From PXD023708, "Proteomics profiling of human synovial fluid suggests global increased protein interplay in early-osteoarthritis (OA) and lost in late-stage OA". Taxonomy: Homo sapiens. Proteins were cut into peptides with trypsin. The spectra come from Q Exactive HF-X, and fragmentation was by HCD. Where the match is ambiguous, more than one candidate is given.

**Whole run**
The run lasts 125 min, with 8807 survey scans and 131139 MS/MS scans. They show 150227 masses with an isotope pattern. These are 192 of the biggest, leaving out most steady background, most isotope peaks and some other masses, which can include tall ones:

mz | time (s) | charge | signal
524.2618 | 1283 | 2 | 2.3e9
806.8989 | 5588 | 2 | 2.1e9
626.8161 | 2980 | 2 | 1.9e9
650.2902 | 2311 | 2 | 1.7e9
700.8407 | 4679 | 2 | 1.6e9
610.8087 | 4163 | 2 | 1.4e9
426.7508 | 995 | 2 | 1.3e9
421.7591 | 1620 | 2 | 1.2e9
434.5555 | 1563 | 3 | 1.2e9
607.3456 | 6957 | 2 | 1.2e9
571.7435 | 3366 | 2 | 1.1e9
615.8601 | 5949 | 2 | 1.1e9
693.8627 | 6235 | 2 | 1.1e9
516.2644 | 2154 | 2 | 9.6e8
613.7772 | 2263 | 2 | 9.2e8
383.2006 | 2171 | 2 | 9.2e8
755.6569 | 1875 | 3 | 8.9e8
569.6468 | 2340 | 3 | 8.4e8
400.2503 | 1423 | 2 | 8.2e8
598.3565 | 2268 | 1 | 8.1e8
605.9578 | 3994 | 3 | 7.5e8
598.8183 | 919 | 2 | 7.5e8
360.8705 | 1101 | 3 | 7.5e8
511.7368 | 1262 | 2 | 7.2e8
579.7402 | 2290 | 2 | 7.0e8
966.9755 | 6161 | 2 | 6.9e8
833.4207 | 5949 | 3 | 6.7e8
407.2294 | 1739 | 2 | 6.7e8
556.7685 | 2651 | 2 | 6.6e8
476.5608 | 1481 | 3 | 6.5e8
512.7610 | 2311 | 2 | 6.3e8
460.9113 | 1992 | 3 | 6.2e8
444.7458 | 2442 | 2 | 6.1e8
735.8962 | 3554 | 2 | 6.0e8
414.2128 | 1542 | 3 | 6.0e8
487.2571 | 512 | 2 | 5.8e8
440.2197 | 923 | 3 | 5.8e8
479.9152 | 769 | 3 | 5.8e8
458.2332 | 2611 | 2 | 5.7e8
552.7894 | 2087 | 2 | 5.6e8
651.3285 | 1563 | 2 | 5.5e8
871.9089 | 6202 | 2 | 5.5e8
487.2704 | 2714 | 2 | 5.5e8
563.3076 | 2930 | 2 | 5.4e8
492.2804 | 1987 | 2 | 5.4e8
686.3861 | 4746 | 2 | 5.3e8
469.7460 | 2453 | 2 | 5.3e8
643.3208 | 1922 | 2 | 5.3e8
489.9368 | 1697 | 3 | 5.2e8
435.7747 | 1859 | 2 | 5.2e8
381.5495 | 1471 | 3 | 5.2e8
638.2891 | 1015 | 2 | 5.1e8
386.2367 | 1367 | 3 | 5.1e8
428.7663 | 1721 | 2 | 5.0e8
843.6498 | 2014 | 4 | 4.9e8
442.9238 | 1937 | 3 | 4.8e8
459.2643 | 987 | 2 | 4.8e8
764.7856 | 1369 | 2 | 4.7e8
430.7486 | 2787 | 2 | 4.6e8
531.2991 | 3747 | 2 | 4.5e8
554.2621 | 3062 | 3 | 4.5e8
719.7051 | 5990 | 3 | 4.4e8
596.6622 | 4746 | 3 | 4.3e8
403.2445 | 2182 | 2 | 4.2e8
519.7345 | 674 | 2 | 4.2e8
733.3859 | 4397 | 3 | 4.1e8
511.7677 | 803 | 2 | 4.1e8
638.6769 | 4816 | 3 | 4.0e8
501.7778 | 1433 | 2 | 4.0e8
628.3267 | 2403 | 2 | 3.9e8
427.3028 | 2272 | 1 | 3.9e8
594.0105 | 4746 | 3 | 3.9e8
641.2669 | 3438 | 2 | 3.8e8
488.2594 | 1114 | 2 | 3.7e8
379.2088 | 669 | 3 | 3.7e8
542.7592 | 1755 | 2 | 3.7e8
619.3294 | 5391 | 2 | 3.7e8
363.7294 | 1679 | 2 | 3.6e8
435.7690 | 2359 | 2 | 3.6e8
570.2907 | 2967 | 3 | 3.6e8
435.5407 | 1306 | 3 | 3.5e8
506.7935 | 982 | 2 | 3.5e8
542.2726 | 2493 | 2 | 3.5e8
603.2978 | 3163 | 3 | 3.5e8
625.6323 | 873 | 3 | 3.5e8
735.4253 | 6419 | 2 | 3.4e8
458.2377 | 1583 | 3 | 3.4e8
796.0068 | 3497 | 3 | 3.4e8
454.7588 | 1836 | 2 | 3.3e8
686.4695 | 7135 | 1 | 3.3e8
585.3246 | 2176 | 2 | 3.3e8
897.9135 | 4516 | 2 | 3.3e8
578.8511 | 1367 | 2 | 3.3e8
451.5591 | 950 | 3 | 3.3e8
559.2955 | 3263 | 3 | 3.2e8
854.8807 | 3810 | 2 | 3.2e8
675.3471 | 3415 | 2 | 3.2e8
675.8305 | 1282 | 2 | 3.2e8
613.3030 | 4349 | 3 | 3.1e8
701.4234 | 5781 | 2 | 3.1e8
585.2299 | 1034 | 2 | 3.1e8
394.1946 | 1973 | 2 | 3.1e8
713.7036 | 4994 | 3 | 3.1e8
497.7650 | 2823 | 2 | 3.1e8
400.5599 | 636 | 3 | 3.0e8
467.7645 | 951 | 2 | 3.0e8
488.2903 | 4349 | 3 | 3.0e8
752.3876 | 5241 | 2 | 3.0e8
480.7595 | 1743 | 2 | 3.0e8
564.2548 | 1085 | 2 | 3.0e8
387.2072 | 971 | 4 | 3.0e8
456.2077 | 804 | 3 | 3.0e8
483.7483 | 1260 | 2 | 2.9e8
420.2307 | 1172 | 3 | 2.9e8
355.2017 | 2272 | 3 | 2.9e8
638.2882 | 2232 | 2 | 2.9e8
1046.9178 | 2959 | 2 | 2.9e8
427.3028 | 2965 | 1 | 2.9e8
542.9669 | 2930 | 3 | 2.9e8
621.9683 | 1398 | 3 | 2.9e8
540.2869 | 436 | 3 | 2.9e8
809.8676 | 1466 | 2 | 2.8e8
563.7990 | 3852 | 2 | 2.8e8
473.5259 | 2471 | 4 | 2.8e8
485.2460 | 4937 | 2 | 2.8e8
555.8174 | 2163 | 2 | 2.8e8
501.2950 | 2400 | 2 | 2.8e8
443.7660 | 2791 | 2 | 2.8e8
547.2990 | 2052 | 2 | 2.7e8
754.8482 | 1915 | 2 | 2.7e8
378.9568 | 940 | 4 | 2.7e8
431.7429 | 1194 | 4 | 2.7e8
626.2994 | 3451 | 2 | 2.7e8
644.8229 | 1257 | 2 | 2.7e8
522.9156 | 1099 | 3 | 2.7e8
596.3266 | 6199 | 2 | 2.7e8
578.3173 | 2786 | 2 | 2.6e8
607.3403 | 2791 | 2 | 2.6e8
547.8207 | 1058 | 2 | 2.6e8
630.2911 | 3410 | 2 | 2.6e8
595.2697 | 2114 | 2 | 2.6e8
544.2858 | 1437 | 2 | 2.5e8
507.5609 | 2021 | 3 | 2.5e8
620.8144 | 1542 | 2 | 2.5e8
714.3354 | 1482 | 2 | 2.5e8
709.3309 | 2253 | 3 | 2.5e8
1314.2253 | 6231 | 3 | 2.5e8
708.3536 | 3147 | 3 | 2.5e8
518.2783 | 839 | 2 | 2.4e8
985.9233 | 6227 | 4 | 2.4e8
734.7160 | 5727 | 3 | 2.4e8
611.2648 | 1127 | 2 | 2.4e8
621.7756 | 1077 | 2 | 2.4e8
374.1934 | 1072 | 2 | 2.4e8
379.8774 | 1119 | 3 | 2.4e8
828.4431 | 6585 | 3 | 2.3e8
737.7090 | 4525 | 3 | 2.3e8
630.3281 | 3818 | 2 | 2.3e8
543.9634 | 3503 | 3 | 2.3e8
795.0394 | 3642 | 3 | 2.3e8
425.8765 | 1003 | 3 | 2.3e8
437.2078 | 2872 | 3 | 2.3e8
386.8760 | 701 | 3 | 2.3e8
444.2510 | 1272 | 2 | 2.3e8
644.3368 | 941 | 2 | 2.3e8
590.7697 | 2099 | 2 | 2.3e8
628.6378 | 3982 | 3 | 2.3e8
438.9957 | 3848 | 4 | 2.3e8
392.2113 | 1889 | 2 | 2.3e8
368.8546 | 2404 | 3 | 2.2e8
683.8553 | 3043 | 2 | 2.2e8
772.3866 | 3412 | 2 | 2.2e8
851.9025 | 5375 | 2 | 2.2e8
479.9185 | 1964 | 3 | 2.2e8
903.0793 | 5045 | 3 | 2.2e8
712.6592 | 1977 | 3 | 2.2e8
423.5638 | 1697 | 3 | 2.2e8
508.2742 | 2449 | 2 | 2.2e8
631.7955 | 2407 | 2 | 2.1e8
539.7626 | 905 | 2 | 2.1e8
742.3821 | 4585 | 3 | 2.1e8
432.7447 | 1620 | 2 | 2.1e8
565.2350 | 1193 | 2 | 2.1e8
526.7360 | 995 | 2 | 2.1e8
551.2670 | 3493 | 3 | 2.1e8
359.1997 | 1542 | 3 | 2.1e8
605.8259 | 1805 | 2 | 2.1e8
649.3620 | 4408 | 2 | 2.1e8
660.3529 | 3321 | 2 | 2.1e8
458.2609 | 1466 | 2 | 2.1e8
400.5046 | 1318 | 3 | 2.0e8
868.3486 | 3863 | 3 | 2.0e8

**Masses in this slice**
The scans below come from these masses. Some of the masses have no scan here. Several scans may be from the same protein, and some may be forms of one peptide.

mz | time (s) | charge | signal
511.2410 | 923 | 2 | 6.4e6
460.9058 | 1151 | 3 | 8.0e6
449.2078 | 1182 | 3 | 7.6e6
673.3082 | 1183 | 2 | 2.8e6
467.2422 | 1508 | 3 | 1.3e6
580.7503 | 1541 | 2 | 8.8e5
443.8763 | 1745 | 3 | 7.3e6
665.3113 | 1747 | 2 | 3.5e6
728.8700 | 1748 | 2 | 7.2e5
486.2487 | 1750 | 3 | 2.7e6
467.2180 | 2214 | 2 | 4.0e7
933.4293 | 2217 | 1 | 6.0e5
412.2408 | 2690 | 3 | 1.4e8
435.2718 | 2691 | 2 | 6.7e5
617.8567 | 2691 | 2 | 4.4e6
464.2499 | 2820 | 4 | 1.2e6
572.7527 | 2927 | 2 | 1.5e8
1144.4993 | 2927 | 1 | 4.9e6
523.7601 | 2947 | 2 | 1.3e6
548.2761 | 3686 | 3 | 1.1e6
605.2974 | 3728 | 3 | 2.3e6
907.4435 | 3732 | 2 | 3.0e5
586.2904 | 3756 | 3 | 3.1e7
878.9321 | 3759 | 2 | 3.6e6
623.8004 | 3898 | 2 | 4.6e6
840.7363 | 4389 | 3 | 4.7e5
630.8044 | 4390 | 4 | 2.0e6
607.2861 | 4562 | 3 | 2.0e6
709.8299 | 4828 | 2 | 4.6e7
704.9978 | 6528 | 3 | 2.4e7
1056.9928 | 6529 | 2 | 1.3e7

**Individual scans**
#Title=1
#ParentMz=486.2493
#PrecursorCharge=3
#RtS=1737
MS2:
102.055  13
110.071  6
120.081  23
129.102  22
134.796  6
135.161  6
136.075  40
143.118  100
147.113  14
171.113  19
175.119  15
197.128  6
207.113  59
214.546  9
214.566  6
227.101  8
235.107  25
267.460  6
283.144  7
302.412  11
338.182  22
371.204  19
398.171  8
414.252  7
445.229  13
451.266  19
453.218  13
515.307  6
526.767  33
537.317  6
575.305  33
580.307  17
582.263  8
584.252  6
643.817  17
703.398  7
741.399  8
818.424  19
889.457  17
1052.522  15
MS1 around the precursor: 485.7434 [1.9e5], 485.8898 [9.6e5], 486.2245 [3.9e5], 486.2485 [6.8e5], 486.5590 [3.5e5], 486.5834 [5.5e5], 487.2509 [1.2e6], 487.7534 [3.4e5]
Call: GLSFYADKPETTK (prob. 99%)
From: Alpha-1-acid glycoprotein 2 (ORM2, P19652)
Fragment ions: 102.06 immonium E, 120.08 immonium F, 129.10 y1-18, 136.08 immonium Y, 143.12 a2, 147.11 y1, 171.11 b2, 207.11 int. SF-28, 227.10 int. PE, 235.11 int. SF, 398.17 int. SFY, 445.23 y8^2+, 526.77 y9^2+, 575.31 y5, 643.82 y11^2+, 703.40 y6, 818.42 y7, 889.46 y8, 1052.52 y9

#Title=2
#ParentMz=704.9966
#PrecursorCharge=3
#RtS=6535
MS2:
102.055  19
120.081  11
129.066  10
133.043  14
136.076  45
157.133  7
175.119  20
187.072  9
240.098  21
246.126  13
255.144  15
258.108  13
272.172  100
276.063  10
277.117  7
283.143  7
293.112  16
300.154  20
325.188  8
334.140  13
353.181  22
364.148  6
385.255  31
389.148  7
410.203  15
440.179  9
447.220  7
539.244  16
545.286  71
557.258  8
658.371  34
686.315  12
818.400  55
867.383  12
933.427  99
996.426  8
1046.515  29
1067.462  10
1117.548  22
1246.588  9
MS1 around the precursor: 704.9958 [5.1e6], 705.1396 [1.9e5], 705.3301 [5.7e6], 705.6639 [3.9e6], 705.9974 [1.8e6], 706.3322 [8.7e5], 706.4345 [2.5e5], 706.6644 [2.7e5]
Call: EQLGEFYEALDC(cam)LC(cam)IPR (prob. 99%)
From: Alpha-1-acid glycoprotein 2 (ORM2, P19652)
Fragment ions: 102.06 a1, 120.08 immonium F, 133.04 immonium C(cam), 136.08 immonium Y, 175.12 y1, 187.07 int. GE, 240.10 b2-18, 255.14 y2-17, 258.11 b2, 272.17 y2, 276.06 int. DC(cam), 277.12 int. EF, 293.11 int. YE, 300.15 int. LGE, 334.14 int. GEF, 353.18 b3-18, 364.15 int. YEA, 385.26 y3, 389.15 int. LDC(cam), 410.20 b4-18, 440.18 int. EFY, 447.22 int. LGEF, 539.24 b5-18, 545.29 y4, 557.26 b5, 658.37 y5, 686.32 b6-18, 818.40 y6, 867.38 b7, 933.43 y7, 996.43 b8, 1046.52 y8, 1067.46 b9, 1117.55 y9, 1246.59 y10

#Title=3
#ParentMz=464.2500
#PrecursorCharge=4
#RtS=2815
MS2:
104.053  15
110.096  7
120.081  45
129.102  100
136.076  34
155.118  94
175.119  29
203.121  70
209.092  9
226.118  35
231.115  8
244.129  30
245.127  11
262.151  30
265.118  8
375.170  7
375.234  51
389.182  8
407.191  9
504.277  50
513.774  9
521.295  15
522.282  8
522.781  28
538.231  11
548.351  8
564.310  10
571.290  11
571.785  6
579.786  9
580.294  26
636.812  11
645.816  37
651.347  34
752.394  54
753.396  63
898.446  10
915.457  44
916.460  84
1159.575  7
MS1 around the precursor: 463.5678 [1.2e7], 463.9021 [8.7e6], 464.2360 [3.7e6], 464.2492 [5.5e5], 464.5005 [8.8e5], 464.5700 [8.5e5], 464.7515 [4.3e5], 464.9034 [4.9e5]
Call: none found

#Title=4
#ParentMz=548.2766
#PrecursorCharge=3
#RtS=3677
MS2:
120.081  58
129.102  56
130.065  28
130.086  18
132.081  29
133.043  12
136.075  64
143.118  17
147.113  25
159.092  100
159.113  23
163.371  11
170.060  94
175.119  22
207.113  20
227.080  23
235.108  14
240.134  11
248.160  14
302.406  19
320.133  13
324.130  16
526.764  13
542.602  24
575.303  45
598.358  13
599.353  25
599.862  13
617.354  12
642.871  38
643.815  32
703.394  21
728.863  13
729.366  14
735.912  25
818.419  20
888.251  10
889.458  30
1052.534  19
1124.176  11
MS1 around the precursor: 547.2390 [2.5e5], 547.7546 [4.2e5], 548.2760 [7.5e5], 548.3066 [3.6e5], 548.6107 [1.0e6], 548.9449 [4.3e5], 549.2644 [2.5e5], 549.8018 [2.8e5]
Against scan 1, this peptide measures about 186.08 Da heavier. Shared peaks include that scan's y1, y5, y6, y7, y8, y9, y9^2+ and y11^2+.
Call: WGLSFYADKPETTK (prob. 99%)
From: Alpha-1-acid glycoprotein 2 (ORM2, P19652)
Fragment ions: 120.08 immonium F, 129.10 y1-18, 130.09 y1-17, 136.08 immonium Y, 147.11 y1, 159.09 immonium W, 207.11 int. SF-28, 235.11 int. SF, 248.16 y2, 526.76 y9^2+, 542.60 parent-17^3+, 575.30 y5, 643.82 y11^2+, 703.39 y6, 728.86 y13^2+, 729.37 y13^2+ iso1, 818.42 y7, 889.46 y8, 1052.53 y9

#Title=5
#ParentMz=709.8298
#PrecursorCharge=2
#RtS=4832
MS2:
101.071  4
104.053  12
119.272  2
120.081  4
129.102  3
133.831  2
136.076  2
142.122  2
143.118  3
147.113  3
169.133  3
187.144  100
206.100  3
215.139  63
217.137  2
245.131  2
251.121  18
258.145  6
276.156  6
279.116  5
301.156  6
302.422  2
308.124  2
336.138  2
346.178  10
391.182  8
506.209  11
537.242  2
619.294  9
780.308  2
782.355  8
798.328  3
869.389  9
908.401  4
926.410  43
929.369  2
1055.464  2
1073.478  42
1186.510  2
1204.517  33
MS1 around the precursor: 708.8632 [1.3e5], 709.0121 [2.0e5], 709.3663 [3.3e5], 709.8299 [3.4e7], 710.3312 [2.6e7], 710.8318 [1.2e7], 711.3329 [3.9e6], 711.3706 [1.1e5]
Call: TLMFGSYLDDEK (prob. 99%)
From: Alpha-1-acid glycoprotein 2 (ORM2, P19652)
Fragment ions: 104.05 immonium M, 120.08 immonium F, 129.10 y1-18, 136.08 immonium Y, 147.11 y1, 187.14 a2, 215.14 b2, 217.14 int. LM-28, 245.13 int. LM, 251.12 int. MF-28, 258.15 y2-18, 276.16 y2, 279.12 int. MF, 308.12 int. GSY, 336.14 int. MFG, 346.18 b3, 391.18 y3, 506.21 y4, 537.24 y9^2+, 619.29 y5, 782.36 y6, 869.39 y7, 908.40 y8-18, 926.41 y8, 1055.46 y9-18, 1073.48 y9, 1186.51 y10-18, 1204.52 y10

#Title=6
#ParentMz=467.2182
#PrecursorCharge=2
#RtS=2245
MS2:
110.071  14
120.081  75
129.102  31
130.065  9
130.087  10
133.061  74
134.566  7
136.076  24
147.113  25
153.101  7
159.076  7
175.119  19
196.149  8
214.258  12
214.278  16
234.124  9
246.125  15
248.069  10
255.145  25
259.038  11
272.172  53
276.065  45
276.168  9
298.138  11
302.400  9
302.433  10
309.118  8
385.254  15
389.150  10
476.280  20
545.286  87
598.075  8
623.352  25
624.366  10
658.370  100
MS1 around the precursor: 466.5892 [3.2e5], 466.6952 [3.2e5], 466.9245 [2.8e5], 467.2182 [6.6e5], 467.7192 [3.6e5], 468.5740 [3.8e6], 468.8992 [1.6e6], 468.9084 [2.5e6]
Relative to scan 2, the neutral mass is about 1179.55 Da lighter. Shared peaks include that scan's y1, y2, y3, y4 and y5.
Call: DC(cam)LC(cam)IPR (prob. 99%)
From: Alpha-1-acid glycoprotein 2 (ORM2, P19652)
Fragment ions: 175.12 y1, 248.07 a2, 255.15 y2-17, 272.17 y2, 276.07 b2, 385.25 y3, 389.15 b3, 545.29 y4, 658.37 y5

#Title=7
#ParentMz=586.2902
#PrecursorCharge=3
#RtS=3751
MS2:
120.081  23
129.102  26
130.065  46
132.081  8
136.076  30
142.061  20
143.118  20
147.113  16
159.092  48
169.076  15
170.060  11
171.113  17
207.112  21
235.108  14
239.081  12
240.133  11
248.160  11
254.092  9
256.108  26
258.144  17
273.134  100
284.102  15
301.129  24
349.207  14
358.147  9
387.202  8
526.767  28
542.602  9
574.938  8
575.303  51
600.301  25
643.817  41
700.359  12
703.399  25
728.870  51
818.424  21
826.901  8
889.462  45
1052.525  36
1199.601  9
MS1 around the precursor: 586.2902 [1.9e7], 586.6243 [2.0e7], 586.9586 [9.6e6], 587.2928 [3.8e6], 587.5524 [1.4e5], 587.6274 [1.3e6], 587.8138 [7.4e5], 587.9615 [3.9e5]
Compared with scan 4, this peptide measures about 114.04 Da heavier. The peaks in common include scan 4's y5, y6, y7, y8, y9, y9^2+, y11^2+ and y13^2+.
Call: NWGLSFYADKPETTK (prob. 99%)
From: Alpha-1-acid glycoprotein 2 (ORM2, P19652)
Fragment ions: 120.08 immonium F, 129.10 y1-18, 136.08 immonium Y, 143.12 int. GL-28, 147.11 y1, 159.09 immonium W, 171.11 int. GL, 207.11 int. SF-28, 235.11 int. SF, 240.13 int. GLS-18, 248.16 y2, 258.14 int. GLS, 273.13 a2, 284.10 b2-17, 301.13 b2, 349.21 y3, 358.15 b3, 526.77 y9^2+, 575.30 y5, 600.30 y10^2+, 643.82 y11^2+, 700.36 y12^2+, 703.40 y6, 728.87 y13^2+, 818.42 y7, 889.46 y8, 1052.53 y9, 1199.60 y10

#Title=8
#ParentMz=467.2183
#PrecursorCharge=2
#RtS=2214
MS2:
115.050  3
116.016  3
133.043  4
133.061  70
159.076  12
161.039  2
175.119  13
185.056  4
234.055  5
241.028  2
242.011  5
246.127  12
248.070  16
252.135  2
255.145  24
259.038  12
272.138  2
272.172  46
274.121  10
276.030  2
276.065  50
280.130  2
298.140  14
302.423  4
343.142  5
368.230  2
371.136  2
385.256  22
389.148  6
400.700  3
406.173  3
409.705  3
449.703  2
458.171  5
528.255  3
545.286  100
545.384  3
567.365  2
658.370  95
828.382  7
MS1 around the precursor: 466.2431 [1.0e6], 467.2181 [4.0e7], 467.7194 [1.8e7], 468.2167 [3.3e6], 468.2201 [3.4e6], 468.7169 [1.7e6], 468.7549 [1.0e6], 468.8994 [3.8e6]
Same precursor as scan 6. Recurring here: that scan's b2, b3, y1, y2, y3, y4 and y5.
Call: DC(cam)LC(cam)IPR (prob. 99%)
From: Alpha-1-acid glycoprotein 2 (ORM2, P19652)
Fragment ions: 133.04 immonium C(cam), 175.12 y1, 246.13 int. C(cam)L-28, 248.07 a2, 255.15 y2-17, 272.17 y2, 274.12 int. C(cam)L, 276.07 b2, 368.23 y3-17, 371.14 b3-18, 385.26 y3, 389.15 b3, 409.71 y6^2+, 528.26 y4-17, 545.29 y4, 658.37 y5

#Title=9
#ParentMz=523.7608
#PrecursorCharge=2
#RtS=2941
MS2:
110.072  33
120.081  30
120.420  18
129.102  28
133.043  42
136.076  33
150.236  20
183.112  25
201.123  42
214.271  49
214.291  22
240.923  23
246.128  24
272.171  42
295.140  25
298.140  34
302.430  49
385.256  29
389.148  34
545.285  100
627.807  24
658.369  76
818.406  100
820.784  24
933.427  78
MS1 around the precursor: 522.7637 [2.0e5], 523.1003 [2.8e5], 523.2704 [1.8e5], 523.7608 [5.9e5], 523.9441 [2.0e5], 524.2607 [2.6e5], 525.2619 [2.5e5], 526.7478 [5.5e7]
Compared with scan 8, the neutral mass is about 113.09 Da heavier. The peaks in common include that scan's y2, y3, y4 and y5. Shifted by that mass: that scan's b2 to 389.15 (b3 here).
Call: LDC(cam)LC(cam)IPR (prob. 99%)
From: Alpha-1-acid glycoprotein 2 (ORM2, P19652)
Fragment ions: 133.04 immonium C(cam), 201.12 a2, 272.17 y2, 385.26 y3, 389.15 b3, 545.29 y4, 658.37 y5, 818.41 y6, 933.43 y7

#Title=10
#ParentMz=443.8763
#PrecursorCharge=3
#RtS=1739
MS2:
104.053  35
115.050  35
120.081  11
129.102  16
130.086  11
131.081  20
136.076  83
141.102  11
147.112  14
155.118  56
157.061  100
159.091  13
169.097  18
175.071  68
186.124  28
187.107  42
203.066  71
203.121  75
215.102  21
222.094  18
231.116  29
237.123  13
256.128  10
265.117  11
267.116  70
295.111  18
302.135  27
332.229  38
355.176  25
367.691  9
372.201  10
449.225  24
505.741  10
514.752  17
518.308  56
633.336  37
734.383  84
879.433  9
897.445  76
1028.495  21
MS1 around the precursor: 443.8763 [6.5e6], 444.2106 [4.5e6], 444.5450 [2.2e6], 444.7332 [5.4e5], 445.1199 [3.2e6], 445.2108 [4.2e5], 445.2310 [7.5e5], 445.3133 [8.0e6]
Call: SDVMYTDWK(cam)K (prob. 90%)
From: Alpha-1-acid glycoprotein 2 (ORM2, P19652)
Fragment ions: 104.05 immonium M, 129.10 y1-18, 130.09 y1-17, 136.08 immonium Y, 147.11 y1, 159.09 immonium W, 175.07 a2, 187.11 int. DV-28, 203.07 b2, 203.12 int. VM-28, 215.10 int. DV, 231.12 int. VM, 237.12 int. YT-28, 265.12 int. YT, 267.12 int. MY-28, 295.11 int. MY, 302.14 b3, 332.23 y2, 367.69 y5^2+, 372.20 int. WK(cam), 449.23 y6^2+, 505.74 y7-18^2+, 514.75 y7^2+, 518.31 y3, 633.34 y4, 734.38 y5, 879.43 y6-18, 897.45 y6, 1028.50 y7

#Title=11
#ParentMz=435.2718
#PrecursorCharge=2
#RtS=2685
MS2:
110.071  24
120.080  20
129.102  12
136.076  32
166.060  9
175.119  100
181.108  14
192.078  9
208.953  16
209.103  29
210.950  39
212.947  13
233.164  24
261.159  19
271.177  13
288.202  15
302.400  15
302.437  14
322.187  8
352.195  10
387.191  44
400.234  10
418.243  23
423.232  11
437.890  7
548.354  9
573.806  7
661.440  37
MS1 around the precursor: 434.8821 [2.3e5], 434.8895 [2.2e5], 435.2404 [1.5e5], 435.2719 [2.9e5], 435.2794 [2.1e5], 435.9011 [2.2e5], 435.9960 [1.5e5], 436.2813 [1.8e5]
Call: AHLLFLR (prob. 90%)
From: Alpha-1-acid glycoprotein 2 (ORM2, P19652)
Fragment ions: 110.07 immonium H, 120.08 immonium F, 175.12 y1, 181.11 a2, 209.10 b2, 233.16 int. LF-28, 261.16 int. LF, 271.18 y2-17, 288.20 y2, 322.19 b3, 418.24 y3-17, 548.35 y4, 661.44 y5

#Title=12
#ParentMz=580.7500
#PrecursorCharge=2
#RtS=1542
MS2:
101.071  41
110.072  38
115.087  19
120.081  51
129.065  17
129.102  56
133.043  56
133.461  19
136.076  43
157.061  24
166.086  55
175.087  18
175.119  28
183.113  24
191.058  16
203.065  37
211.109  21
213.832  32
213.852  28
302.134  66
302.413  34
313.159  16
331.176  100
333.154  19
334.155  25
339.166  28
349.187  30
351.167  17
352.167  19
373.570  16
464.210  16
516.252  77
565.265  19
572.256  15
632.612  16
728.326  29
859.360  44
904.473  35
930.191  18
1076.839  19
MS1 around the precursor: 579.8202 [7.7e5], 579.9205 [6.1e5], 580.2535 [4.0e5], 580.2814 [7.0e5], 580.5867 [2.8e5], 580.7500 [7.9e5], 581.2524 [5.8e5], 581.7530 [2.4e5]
Relative to scan 10, the neutral mass is about 169.12 Da lighter. Recurring here: that scan's b2 and b3. Moved by the same mass: that scan's y3 to 349.19 (y2 here), y4 to 464.21 (y3 here), y5 to 565.27 (y4 here), y6 to 728.33 (y5 here), y7 to 859.36 (y6 here).
Call: SDVMYTDW(ox)K (prob. 75%) / something unlisted (prob. 25%)
From: Alpha-1-acid glycoprotein 2 (ORM2, P19652), if the peptide is right
Fragment ions: 129.10 y1-18, 136.08 immonium Y, 203.07 b2, 302.13 b3, 331.18 y2-18, 349.19 y2, 464.21 y3, 565.27 y4, 728.33 y5, 859.36 y6

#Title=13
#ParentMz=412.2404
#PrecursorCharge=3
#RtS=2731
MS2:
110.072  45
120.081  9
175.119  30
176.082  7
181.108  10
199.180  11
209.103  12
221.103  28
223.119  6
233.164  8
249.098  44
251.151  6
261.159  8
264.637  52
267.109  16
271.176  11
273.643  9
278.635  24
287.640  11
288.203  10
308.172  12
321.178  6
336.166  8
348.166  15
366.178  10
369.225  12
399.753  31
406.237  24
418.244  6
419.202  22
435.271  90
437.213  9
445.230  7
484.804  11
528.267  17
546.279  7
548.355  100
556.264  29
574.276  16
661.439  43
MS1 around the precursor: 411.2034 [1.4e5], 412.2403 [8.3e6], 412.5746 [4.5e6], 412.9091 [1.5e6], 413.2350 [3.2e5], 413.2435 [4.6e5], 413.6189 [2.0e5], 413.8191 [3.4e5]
Against scan 11, this peptide measures about 365.17 Da heavier. The two peak together, so the shorter may have broken off the longer in the ion source. The peaks in common include scan 11's y1, y2, y4 and y5. Moved by the same mass: scan 11's b2 to 574.28 (b5 here).
Call: EHVAHLLFLR (prob. 99%)
From: Alpha-1-acid glycoprotein 2 (ORM2, P19652)
Fragment ions: 110.07 immonium H, 120.08 immonium F, 175.12 y1, 181.11 int. AH-28, 209.10 int. AH, 233.16 int. LF-28, 249.10 b2-18, 251.15 int. HL, 261.16 int. LF, 267.11 b2, 271.18 y2-17, 278.64 b5-18^2+, 287.64 b5^2+, 288.20 y2, 308.17 int. HVA, 348.17 b3-18, 366.18 b3, 369.23 y9^3+, 399.75 y6^2+, 406.24 parent-18^3+, 418.24 y3-17, 419.20 b4-18, 435.27 y3, 437.21 b4, 445.23 int. HVAH, 484.80 y8^2+, 546.28 a5, 548.36 y4, 556.26 b5-18, 574.28 b5, 661.44 y5

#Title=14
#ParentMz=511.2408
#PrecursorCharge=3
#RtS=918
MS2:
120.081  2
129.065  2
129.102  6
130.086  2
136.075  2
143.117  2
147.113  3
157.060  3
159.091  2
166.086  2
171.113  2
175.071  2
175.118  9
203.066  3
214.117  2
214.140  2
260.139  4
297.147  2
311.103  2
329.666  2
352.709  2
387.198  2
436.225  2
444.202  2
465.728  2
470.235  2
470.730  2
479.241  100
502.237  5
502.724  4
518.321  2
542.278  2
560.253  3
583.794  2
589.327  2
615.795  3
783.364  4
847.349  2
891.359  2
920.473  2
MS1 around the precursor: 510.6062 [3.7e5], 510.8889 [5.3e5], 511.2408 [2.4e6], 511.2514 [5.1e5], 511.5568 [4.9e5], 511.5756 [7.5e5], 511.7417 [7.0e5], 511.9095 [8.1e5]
Compared with scan 10, this peptide measures about 202.09 Da heavier. The peaks in common include scan 10's b2 and y1. Moved by the same mass, divided by the ion's charge: that scan's y7^2+ to 615.80 (y9^2+ here).
Call: SDVM(ox)YTDWKKDK (prob. 90%)
From: Alpha-1-acid glycoprotein 2 (ORM2, P19652)
Fragment ions: 129.10 y1-18, 130.09 y1-17, 136.08 immonium Y, 147.11 y1, 159.09 immonium W, 175.07 a2, 203.07 b2, 352.71 y5^2+, 518.32 y4, 542.28 y8^2+, 583.79 y9-64^2+, 615.80 y9^2+, 920.47 y7

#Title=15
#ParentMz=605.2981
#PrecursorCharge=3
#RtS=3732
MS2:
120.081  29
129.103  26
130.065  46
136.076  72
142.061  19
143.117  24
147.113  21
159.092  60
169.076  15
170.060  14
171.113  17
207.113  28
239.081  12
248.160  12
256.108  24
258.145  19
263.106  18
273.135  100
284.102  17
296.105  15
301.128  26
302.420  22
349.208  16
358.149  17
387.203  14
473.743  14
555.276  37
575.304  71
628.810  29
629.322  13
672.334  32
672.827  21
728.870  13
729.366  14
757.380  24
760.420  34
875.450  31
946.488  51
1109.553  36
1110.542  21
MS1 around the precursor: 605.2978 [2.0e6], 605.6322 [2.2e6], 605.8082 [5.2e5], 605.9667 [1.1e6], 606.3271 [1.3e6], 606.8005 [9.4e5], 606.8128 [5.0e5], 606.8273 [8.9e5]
Relative to scan 7, this peptide measures about 57.02 Da heavier. Recurring here: that scan's b2, b3, y1, y2, y3 and y5. Shifted by that mass, divided by the ion's charge: that scan's y6 to 760.42, y7 to 875.45, y8 to 946.49, y9 to 1109.55, y9^2+ to 555.28.
Call: NWGLSFYADK(cam)PETTK (prob. 90%)
From: Alpha-1-acid glycoprotein 2 (ORM2, P19652)
Fragment ions: 120.08 immonium F, 129.10 y1-18, 136.08 immonium Y, 143.12 int. GL-28, 147.11 y1, 159.09 immonium W, 171.11 int. GL, 248.16 y2, 258.15 int. GLS, 273.14 a2, 284.10 b2-17, 301.13 b2, 349.21 y3, 358.15 b3, 473.74 y8^2+, 555.28 y9^2+, 575.30 y5, 628.81 y10^2+, 672.33 y11^2+, 728.87 y12^2+, 729.37 y12^2+ iso1, 757.38 y13^2+, 760.42 y6, 875.45 y7, 946.49 y8, 1109.55 y9

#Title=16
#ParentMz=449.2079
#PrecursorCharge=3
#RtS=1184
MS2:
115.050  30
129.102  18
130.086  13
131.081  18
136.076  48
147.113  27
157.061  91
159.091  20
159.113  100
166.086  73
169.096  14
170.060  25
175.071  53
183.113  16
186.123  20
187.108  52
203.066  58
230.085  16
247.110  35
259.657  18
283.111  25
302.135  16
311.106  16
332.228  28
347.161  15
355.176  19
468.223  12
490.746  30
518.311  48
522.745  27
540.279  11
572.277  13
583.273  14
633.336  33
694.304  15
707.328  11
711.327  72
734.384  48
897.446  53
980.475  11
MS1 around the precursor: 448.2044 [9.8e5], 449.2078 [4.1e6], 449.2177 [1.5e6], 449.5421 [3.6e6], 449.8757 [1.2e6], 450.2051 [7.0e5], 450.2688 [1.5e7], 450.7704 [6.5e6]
Compared with scan 10, this peptide measures about 15.99 Da heavier. Recurring here: that scan's b2, b3, y1, y2, y3, y4, y5 and y6. Moved by the same mass, divided by the ion's charge: that scan's y7^2+ to 522.75.
Call: SDVM(ox)YTDWK(cam)K (prob. 90%)
From: Alpha-1-acid glycoprotein 2 (ORM2, P19652)
Fragment ions: 129.10 y1-18, 130.09 y1-17, 136.08 immonium Y, 147.11 y1, 159.09 immonium W, 175.07 a2, 203.07 b2, 259.66 y3^2+, 302.14 b3, 332.23 y2, 490.75 y7-64^2+, 518.31 y3, 522.75 y7^2+, 540.28 y8-64^2+, 572.28 y8^2+, 633.34 y4, 734.38 y5, 897.45 y6

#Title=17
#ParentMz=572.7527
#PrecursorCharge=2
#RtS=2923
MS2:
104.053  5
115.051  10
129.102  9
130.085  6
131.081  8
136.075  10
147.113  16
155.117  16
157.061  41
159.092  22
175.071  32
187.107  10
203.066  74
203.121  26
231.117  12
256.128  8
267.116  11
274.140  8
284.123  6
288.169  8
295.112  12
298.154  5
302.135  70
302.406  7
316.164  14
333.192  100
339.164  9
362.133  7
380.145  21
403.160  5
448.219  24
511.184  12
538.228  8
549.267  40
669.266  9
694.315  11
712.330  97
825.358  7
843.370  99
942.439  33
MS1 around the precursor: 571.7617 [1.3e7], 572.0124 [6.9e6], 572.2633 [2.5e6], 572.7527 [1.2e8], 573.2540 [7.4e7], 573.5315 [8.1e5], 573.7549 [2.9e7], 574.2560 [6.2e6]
Relative to scan 10, the neutral mass is about 185.12 Da lighter. Shared peaks include scan 10's b2, b3 and y1. Shifted by that mass: scan 10's y3 to 333.19 (y2 here), y4 to 448.22 (y3 here), y5 to 549.27 (y4 here), y6 to 712.33 (y5 here), y7 to 843.37 (y6 here).
Call: SDVMYTDWK (prob. 99%)
From: Alpha-1-acid glycoprotein 2 (ORM2, P19652)
Fragment ions: 104.05 immonium M, 129.10 y1-18, 130.09 y1-17, 136.08 immonium Y, 147.11 y1, 159.09 immonium W, 175.07 a2, 203.07 b2, 203.12 int. VM-28, 231.12 int. VM, 267.12 int. MY-28, 274.14 a3, 284.12 b3-18, 295.11 int. MY, 302.14 b3, 316.16 y2-17, 333.19 y2, 362.13 int. YTD-18, 380.15 int. YTD, 403.16 int. TDW, 448.22 y3, 511.18 int. MYTD, 549.27 y4, 694.32 y5-18, 712.33 y5, 825.36 y6-18, 843.37 y6, 942.44 y7

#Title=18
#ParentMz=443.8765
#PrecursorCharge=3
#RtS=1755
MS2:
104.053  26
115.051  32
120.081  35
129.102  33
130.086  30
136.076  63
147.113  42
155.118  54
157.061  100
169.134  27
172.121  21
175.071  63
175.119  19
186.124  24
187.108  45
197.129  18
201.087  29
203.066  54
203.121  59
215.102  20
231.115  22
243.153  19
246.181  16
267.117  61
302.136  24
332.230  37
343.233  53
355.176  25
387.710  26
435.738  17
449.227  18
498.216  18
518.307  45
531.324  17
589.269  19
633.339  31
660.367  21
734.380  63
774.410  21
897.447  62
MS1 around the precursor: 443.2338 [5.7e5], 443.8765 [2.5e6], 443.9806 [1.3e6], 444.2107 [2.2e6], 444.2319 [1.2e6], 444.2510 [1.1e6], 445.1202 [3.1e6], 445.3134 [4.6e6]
Same precursor as scan 10 and at about the same time. The peaks in common include that scan's b3, y1, y2, y3, y4, y5, y6 and y6^2+.
Call: SDVMYTDWK(cam)K (prob. 90%)
From: Alpha-1-acid glycoprotein 2 (ORM2, P19652)
Fragment ions: 104.05 immonium M, 129.10 y1-18, 130.09 y1-17, 136.08 immonium Y, 147.11 y1, 175.07 a2, 203.07 b2, 302.14 b3, 332.23 y2, 449.23 y6^2+, 518.31 y3, 633.34 y4, 734.38 y5, 897.45 y6

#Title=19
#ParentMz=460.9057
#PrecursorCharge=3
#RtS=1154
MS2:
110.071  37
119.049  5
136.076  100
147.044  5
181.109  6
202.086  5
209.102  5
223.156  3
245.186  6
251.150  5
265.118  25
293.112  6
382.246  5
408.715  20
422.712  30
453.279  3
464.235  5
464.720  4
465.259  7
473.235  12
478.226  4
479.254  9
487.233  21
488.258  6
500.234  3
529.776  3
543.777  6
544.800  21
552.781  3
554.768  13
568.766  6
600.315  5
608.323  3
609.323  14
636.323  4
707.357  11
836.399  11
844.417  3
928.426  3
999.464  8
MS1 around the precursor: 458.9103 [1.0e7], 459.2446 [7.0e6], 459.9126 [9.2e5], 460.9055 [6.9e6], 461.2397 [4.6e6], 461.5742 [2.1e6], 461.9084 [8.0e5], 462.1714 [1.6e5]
Call: YEGGREHVAHLL (prob. 80%) / something unlisted (prob. 20%)
From: Alpha-1-acid glycoprotein 2 (ORM2, P19652), if the peptide is right
Fragment ions: 110.07 immonium H, 136.08 immonium Y, 181.11 int. AH-28, 209.10 int. AH, 223.16 int. HL-28, 245.19 y2, 251.15 int. HL, 265.12 a2, 293.11 b2, 382.25 y3, 453.28 y4, 464.72 b8^2+, 500.23 b9^2+, 544.80 y10^2+, 568.77 b10^2+, 600.32 y11-18^2+, 609.32 y11^2+, 928.43 b8, 999.46 b9

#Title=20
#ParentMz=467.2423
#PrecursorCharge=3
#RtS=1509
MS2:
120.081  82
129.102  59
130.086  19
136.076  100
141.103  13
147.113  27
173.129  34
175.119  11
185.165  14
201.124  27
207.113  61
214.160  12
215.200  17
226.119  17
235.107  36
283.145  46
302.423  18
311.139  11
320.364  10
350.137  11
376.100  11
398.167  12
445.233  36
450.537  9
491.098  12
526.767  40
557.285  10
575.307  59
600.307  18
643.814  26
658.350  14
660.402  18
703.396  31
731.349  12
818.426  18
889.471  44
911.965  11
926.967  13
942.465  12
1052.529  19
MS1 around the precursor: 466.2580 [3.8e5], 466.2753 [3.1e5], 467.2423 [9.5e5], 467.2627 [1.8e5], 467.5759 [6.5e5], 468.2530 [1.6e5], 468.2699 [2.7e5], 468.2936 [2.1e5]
Compared with scan 1, the neutral mass is about 57.02 Da lighter. Recurring here: that scan's y5, y6, y7, y8, y8^2+, y9, y9^2+ and y11^2+.
Call: LSFYADKPETTK (prob. 99%)
From: Alpha-1-acid glycoprotein 2 (ORM2, P19652)
Fragment ions: 120.08 immonium F, 129.10 y1-18, 130.09 y1-17, 136.08 immonium Y, 147.11 y1, 173.13 a2, 201.12 b2, 207.11 int. SF-28, 235.11 int. SF, 283.15 int. FY-28, 311.14 int. FY, 350.14 int. YAD, 445.23 y8^2+, 526.77 y9^2+, 557.29 y5-18, 575.31 y5, 600.31 y10^2+, 643.81 y11^2+, 703.40 y6, 818.43 y7, 889.47 y8, 1052.53 y9

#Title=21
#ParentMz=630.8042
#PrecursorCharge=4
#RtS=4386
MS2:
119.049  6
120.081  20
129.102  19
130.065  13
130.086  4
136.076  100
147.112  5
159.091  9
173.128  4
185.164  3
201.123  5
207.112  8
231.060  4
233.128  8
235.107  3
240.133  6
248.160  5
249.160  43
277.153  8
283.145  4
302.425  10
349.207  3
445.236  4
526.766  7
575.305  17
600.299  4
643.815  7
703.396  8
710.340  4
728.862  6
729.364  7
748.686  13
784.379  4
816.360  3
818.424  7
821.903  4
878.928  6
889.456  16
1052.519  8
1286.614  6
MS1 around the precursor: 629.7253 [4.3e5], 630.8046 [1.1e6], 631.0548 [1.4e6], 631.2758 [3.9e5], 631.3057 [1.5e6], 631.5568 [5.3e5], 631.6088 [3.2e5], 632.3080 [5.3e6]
Against scan 15, this peptide measures about 706.32 Da heavier. Recurring here: that scan's y1, y2, y3 and y5.
Call: YLDDEKNWGLSFYADKPETTK (prob. 99%)
From: Alpha-1-acid glycoprotein 2 (ORM2, P19652)
Fragment ions: 120.08 immonium F, 129.10 y1-18, 130.09 y1-17, 136.08 immonium Y, 147.11 y1, 159.09 immonium W, 173.13 int. LS-28, 201.12 int. LS, 207.11 int. SF-28, 231.06 int. DD, 235.11 int. SF, 248.16 y2, 249.16 a2, 277.15 b2, 349.21 y3, 445.24 y8^2+, 526.77 y9^2+, 575.31 y5, 600.30 y10^2+, 643.82 y11^2+, 703.40 y6, 710.34 y18^3+, 728.86 y13^2+, 729.36 y13^2+ iso1, 748.69 y19^3+, 816.36 b13^2+, 818.42 y7, 821.90 y14^2+, 878.93 y15^2+, 889.46 y8, 1052.52 y9, 1286.61 y11

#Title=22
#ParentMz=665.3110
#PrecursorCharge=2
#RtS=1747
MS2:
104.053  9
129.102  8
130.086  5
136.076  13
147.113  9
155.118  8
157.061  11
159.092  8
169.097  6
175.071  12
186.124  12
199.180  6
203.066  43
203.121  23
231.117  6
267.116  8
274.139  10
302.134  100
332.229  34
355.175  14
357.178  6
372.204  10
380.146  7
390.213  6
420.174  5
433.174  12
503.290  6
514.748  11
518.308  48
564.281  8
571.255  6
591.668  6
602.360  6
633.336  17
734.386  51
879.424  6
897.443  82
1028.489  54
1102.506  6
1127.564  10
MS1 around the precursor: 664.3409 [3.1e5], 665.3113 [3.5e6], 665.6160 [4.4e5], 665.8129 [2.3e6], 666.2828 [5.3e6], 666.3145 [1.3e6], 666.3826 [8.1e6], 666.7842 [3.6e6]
Same neutral mass as scan 18, in a different charge state and at about the same time. Recurring here: that scan's b2, b3, y1, y2, y3, y4, y5 and y6.
Call: SDVMYTDWK(cam)K (prob. 90%)
From: Alpha-1-acid glycoprotein 2 (ORM2, P19652)
Fragment ions: 104.05 immonium M, 129.10 y1-18, 130.09 y1-17, 136.08 immonium Y, 147.11 y1, 159.09 immonium W, 175.07 a2, 203.07 b2, 203.12 int. VM-28, 231.12 int. VM, 274.14 a3, 302.13 b3, 332.23 y2, 372.20 int. WK(cam), 380.15 int. YTD, 433.17 b4, 514.75 y7^2+, 518.31 y3, 564.28 y8^2+, 633.34 y4, 734.39 y5, 897.44 y6, 1028.49 y7, 1127.56 y8

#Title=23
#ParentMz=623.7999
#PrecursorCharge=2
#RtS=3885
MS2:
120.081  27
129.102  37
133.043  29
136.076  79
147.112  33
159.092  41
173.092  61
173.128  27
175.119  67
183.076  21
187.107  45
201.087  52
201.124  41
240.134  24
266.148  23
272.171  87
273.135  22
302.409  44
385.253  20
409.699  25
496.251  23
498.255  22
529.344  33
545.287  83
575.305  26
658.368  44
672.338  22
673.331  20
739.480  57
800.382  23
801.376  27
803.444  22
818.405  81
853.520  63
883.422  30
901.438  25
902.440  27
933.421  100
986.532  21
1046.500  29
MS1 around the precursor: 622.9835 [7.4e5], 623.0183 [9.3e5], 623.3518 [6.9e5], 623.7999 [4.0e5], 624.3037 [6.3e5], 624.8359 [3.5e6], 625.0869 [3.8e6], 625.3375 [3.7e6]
Against scan 9, the neutral mass is about 200.08 Da heavier. Recurring here: scan 9's y2, y3, y4, y5, y6 and y7.
Call: EALDC(cam)LC(cam)IPR (prob. 99%)
From: Alpha-1-acid glycoprotein 2 (ORM2, P19652)
Fragment ions: 133.04 immonium C(cam), 173.09 a2, 175.12 y1, 183.08 b2-18, 201.09 b2, 272.17 y2, 385.25 y3, 409.70 y6^2+, 545.29 y4, 658.37 y5, 801.38 y6-17, 818.41 y6, 933.42 y7, 1046.50 y8

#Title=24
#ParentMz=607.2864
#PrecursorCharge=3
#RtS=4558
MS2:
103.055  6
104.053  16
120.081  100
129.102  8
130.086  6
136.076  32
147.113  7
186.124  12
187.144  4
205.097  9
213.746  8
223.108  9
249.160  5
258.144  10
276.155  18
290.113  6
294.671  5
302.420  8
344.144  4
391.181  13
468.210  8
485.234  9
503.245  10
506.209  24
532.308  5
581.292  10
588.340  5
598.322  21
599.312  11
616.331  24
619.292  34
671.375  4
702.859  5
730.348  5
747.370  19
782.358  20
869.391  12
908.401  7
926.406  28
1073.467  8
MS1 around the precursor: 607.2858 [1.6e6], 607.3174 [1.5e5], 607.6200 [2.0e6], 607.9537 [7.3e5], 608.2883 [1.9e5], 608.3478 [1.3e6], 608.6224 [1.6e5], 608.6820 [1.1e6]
Call: (cam)-DTKTLMFGSYLDDEK (prob. 35%) / DTK(cam)TLMFGSYLDDEK (prob. 35%) / something unlisted (prob. 30%)
Same sequence; the site is what is uncertain.
From: Alpha-1-acid glycoprotein 2 (ORM2, P19652), if the peptide is right
Fragment ions, taking the likeliest candidate: 104.05 immonium M, 120.08 immonium F, 129.10 y1-18, 130.09 y1-17, 136.08 immonium Y, 147.11 y1, 205.10 int. FG, 258.14 y2-18, 276.16 y2, 344.14 int. LDD, 391.18 y3, 485.23 b4-18, 503.25 b4, 506.21 y4, 598.32 b5-18, 616.33 b5, 619.29 y5, 730.35 b6-17, 747.37 b6, 782.36 y6, 869.39 y7, 908.40 y8-18, 926.41 y8, 1073.47 y9

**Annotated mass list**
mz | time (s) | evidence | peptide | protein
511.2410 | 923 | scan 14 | SDVM(ox)YTDWKKDK | ORM2
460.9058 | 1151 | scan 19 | YEGGREHVAHLL (uncertain) | ORM2, if the peptide is right
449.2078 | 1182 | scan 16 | SDVM(ox)YTDWK(cam)K | ORM2
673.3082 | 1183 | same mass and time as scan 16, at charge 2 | SDVM(ox)YTDWK(cam)K | ORM2
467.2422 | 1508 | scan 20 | LSFYADKPETTK | ORM2
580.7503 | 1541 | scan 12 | SDVMYTDW(ox)K (uncertain) | ORM2, if the peptide is right
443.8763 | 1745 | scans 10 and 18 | SDVMYTDWK(cam)K | ORM2
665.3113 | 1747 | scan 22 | SDVMYTDWK(cam)K | ORM2
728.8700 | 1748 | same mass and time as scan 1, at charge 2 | GLSFYADKPETTK | ORM2
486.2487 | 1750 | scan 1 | GLSFYADKPETTK | ORM2
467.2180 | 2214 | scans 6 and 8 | DC(cam)LC(cam)IPR | ORM2
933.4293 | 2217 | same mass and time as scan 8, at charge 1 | DC(cam)LC(cam)IPR | ORM2
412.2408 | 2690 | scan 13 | EHVAHLLFLR | ORM2
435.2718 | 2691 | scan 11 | AHLLFLR | ORM2
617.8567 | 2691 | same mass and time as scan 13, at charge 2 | EHVAHLLFLR | ORM2
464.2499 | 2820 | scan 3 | unassigned | -
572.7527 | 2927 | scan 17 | SDVMYTDWK | ORM2
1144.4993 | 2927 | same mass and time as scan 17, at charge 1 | SDVMYTDWK | ORM2
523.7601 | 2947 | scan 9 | LDC(cam)LC(cam)IPR | ORM2
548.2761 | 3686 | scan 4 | WGLSFYADKPETTK | ORM2
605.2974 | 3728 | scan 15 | NWGLSFYADK(cam)PETTK | ORM2
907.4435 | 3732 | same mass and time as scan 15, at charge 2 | NWGLSFYADK(cam)PETTK | ORM2
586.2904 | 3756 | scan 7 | NWGLSFYADKPETTK | ORM2
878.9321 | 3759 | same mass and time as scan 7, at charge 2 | NWGLSFYADKPETTK | ORM2
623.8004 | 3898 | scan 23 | EALDC(cam)LC(cam)IPR | ORM2
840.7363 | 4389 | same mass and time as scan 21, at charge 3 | YLDDEKNWGLSFYADKPETTK | ORM2
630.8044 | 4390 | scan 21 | YLDDEKNWGLSFYADKPETTK | ORM2
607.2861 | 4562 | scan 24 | (cam)-DTKTLMFGSYLDDEK (only a guess) | ORM2, if the peptide is right
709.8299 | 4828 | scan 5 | TLMFGSYLDDEK | ORM2
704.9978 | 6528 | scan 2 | EQLGEFYEALDC(cam)LC(cam)IPR | ORM2
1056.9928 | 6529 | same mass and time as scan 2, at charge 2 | EQLGEFYEALDC(cam)LC(cam)IPR | ORM2

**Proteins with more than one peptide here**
- Scans 1, 2, 4, 5, 6, 7, 8, 9, 10, 11, 13, 14, 15, 16, 17, 18, 20, 21, 22 and 23: 15 peptides of Alpha-1-acid glycoprotein 2 (ORM2, P19652). These scans cover residues 114-123 and 127-182 of its 201 residues. Scans 12, 19 and 24 may belong here too.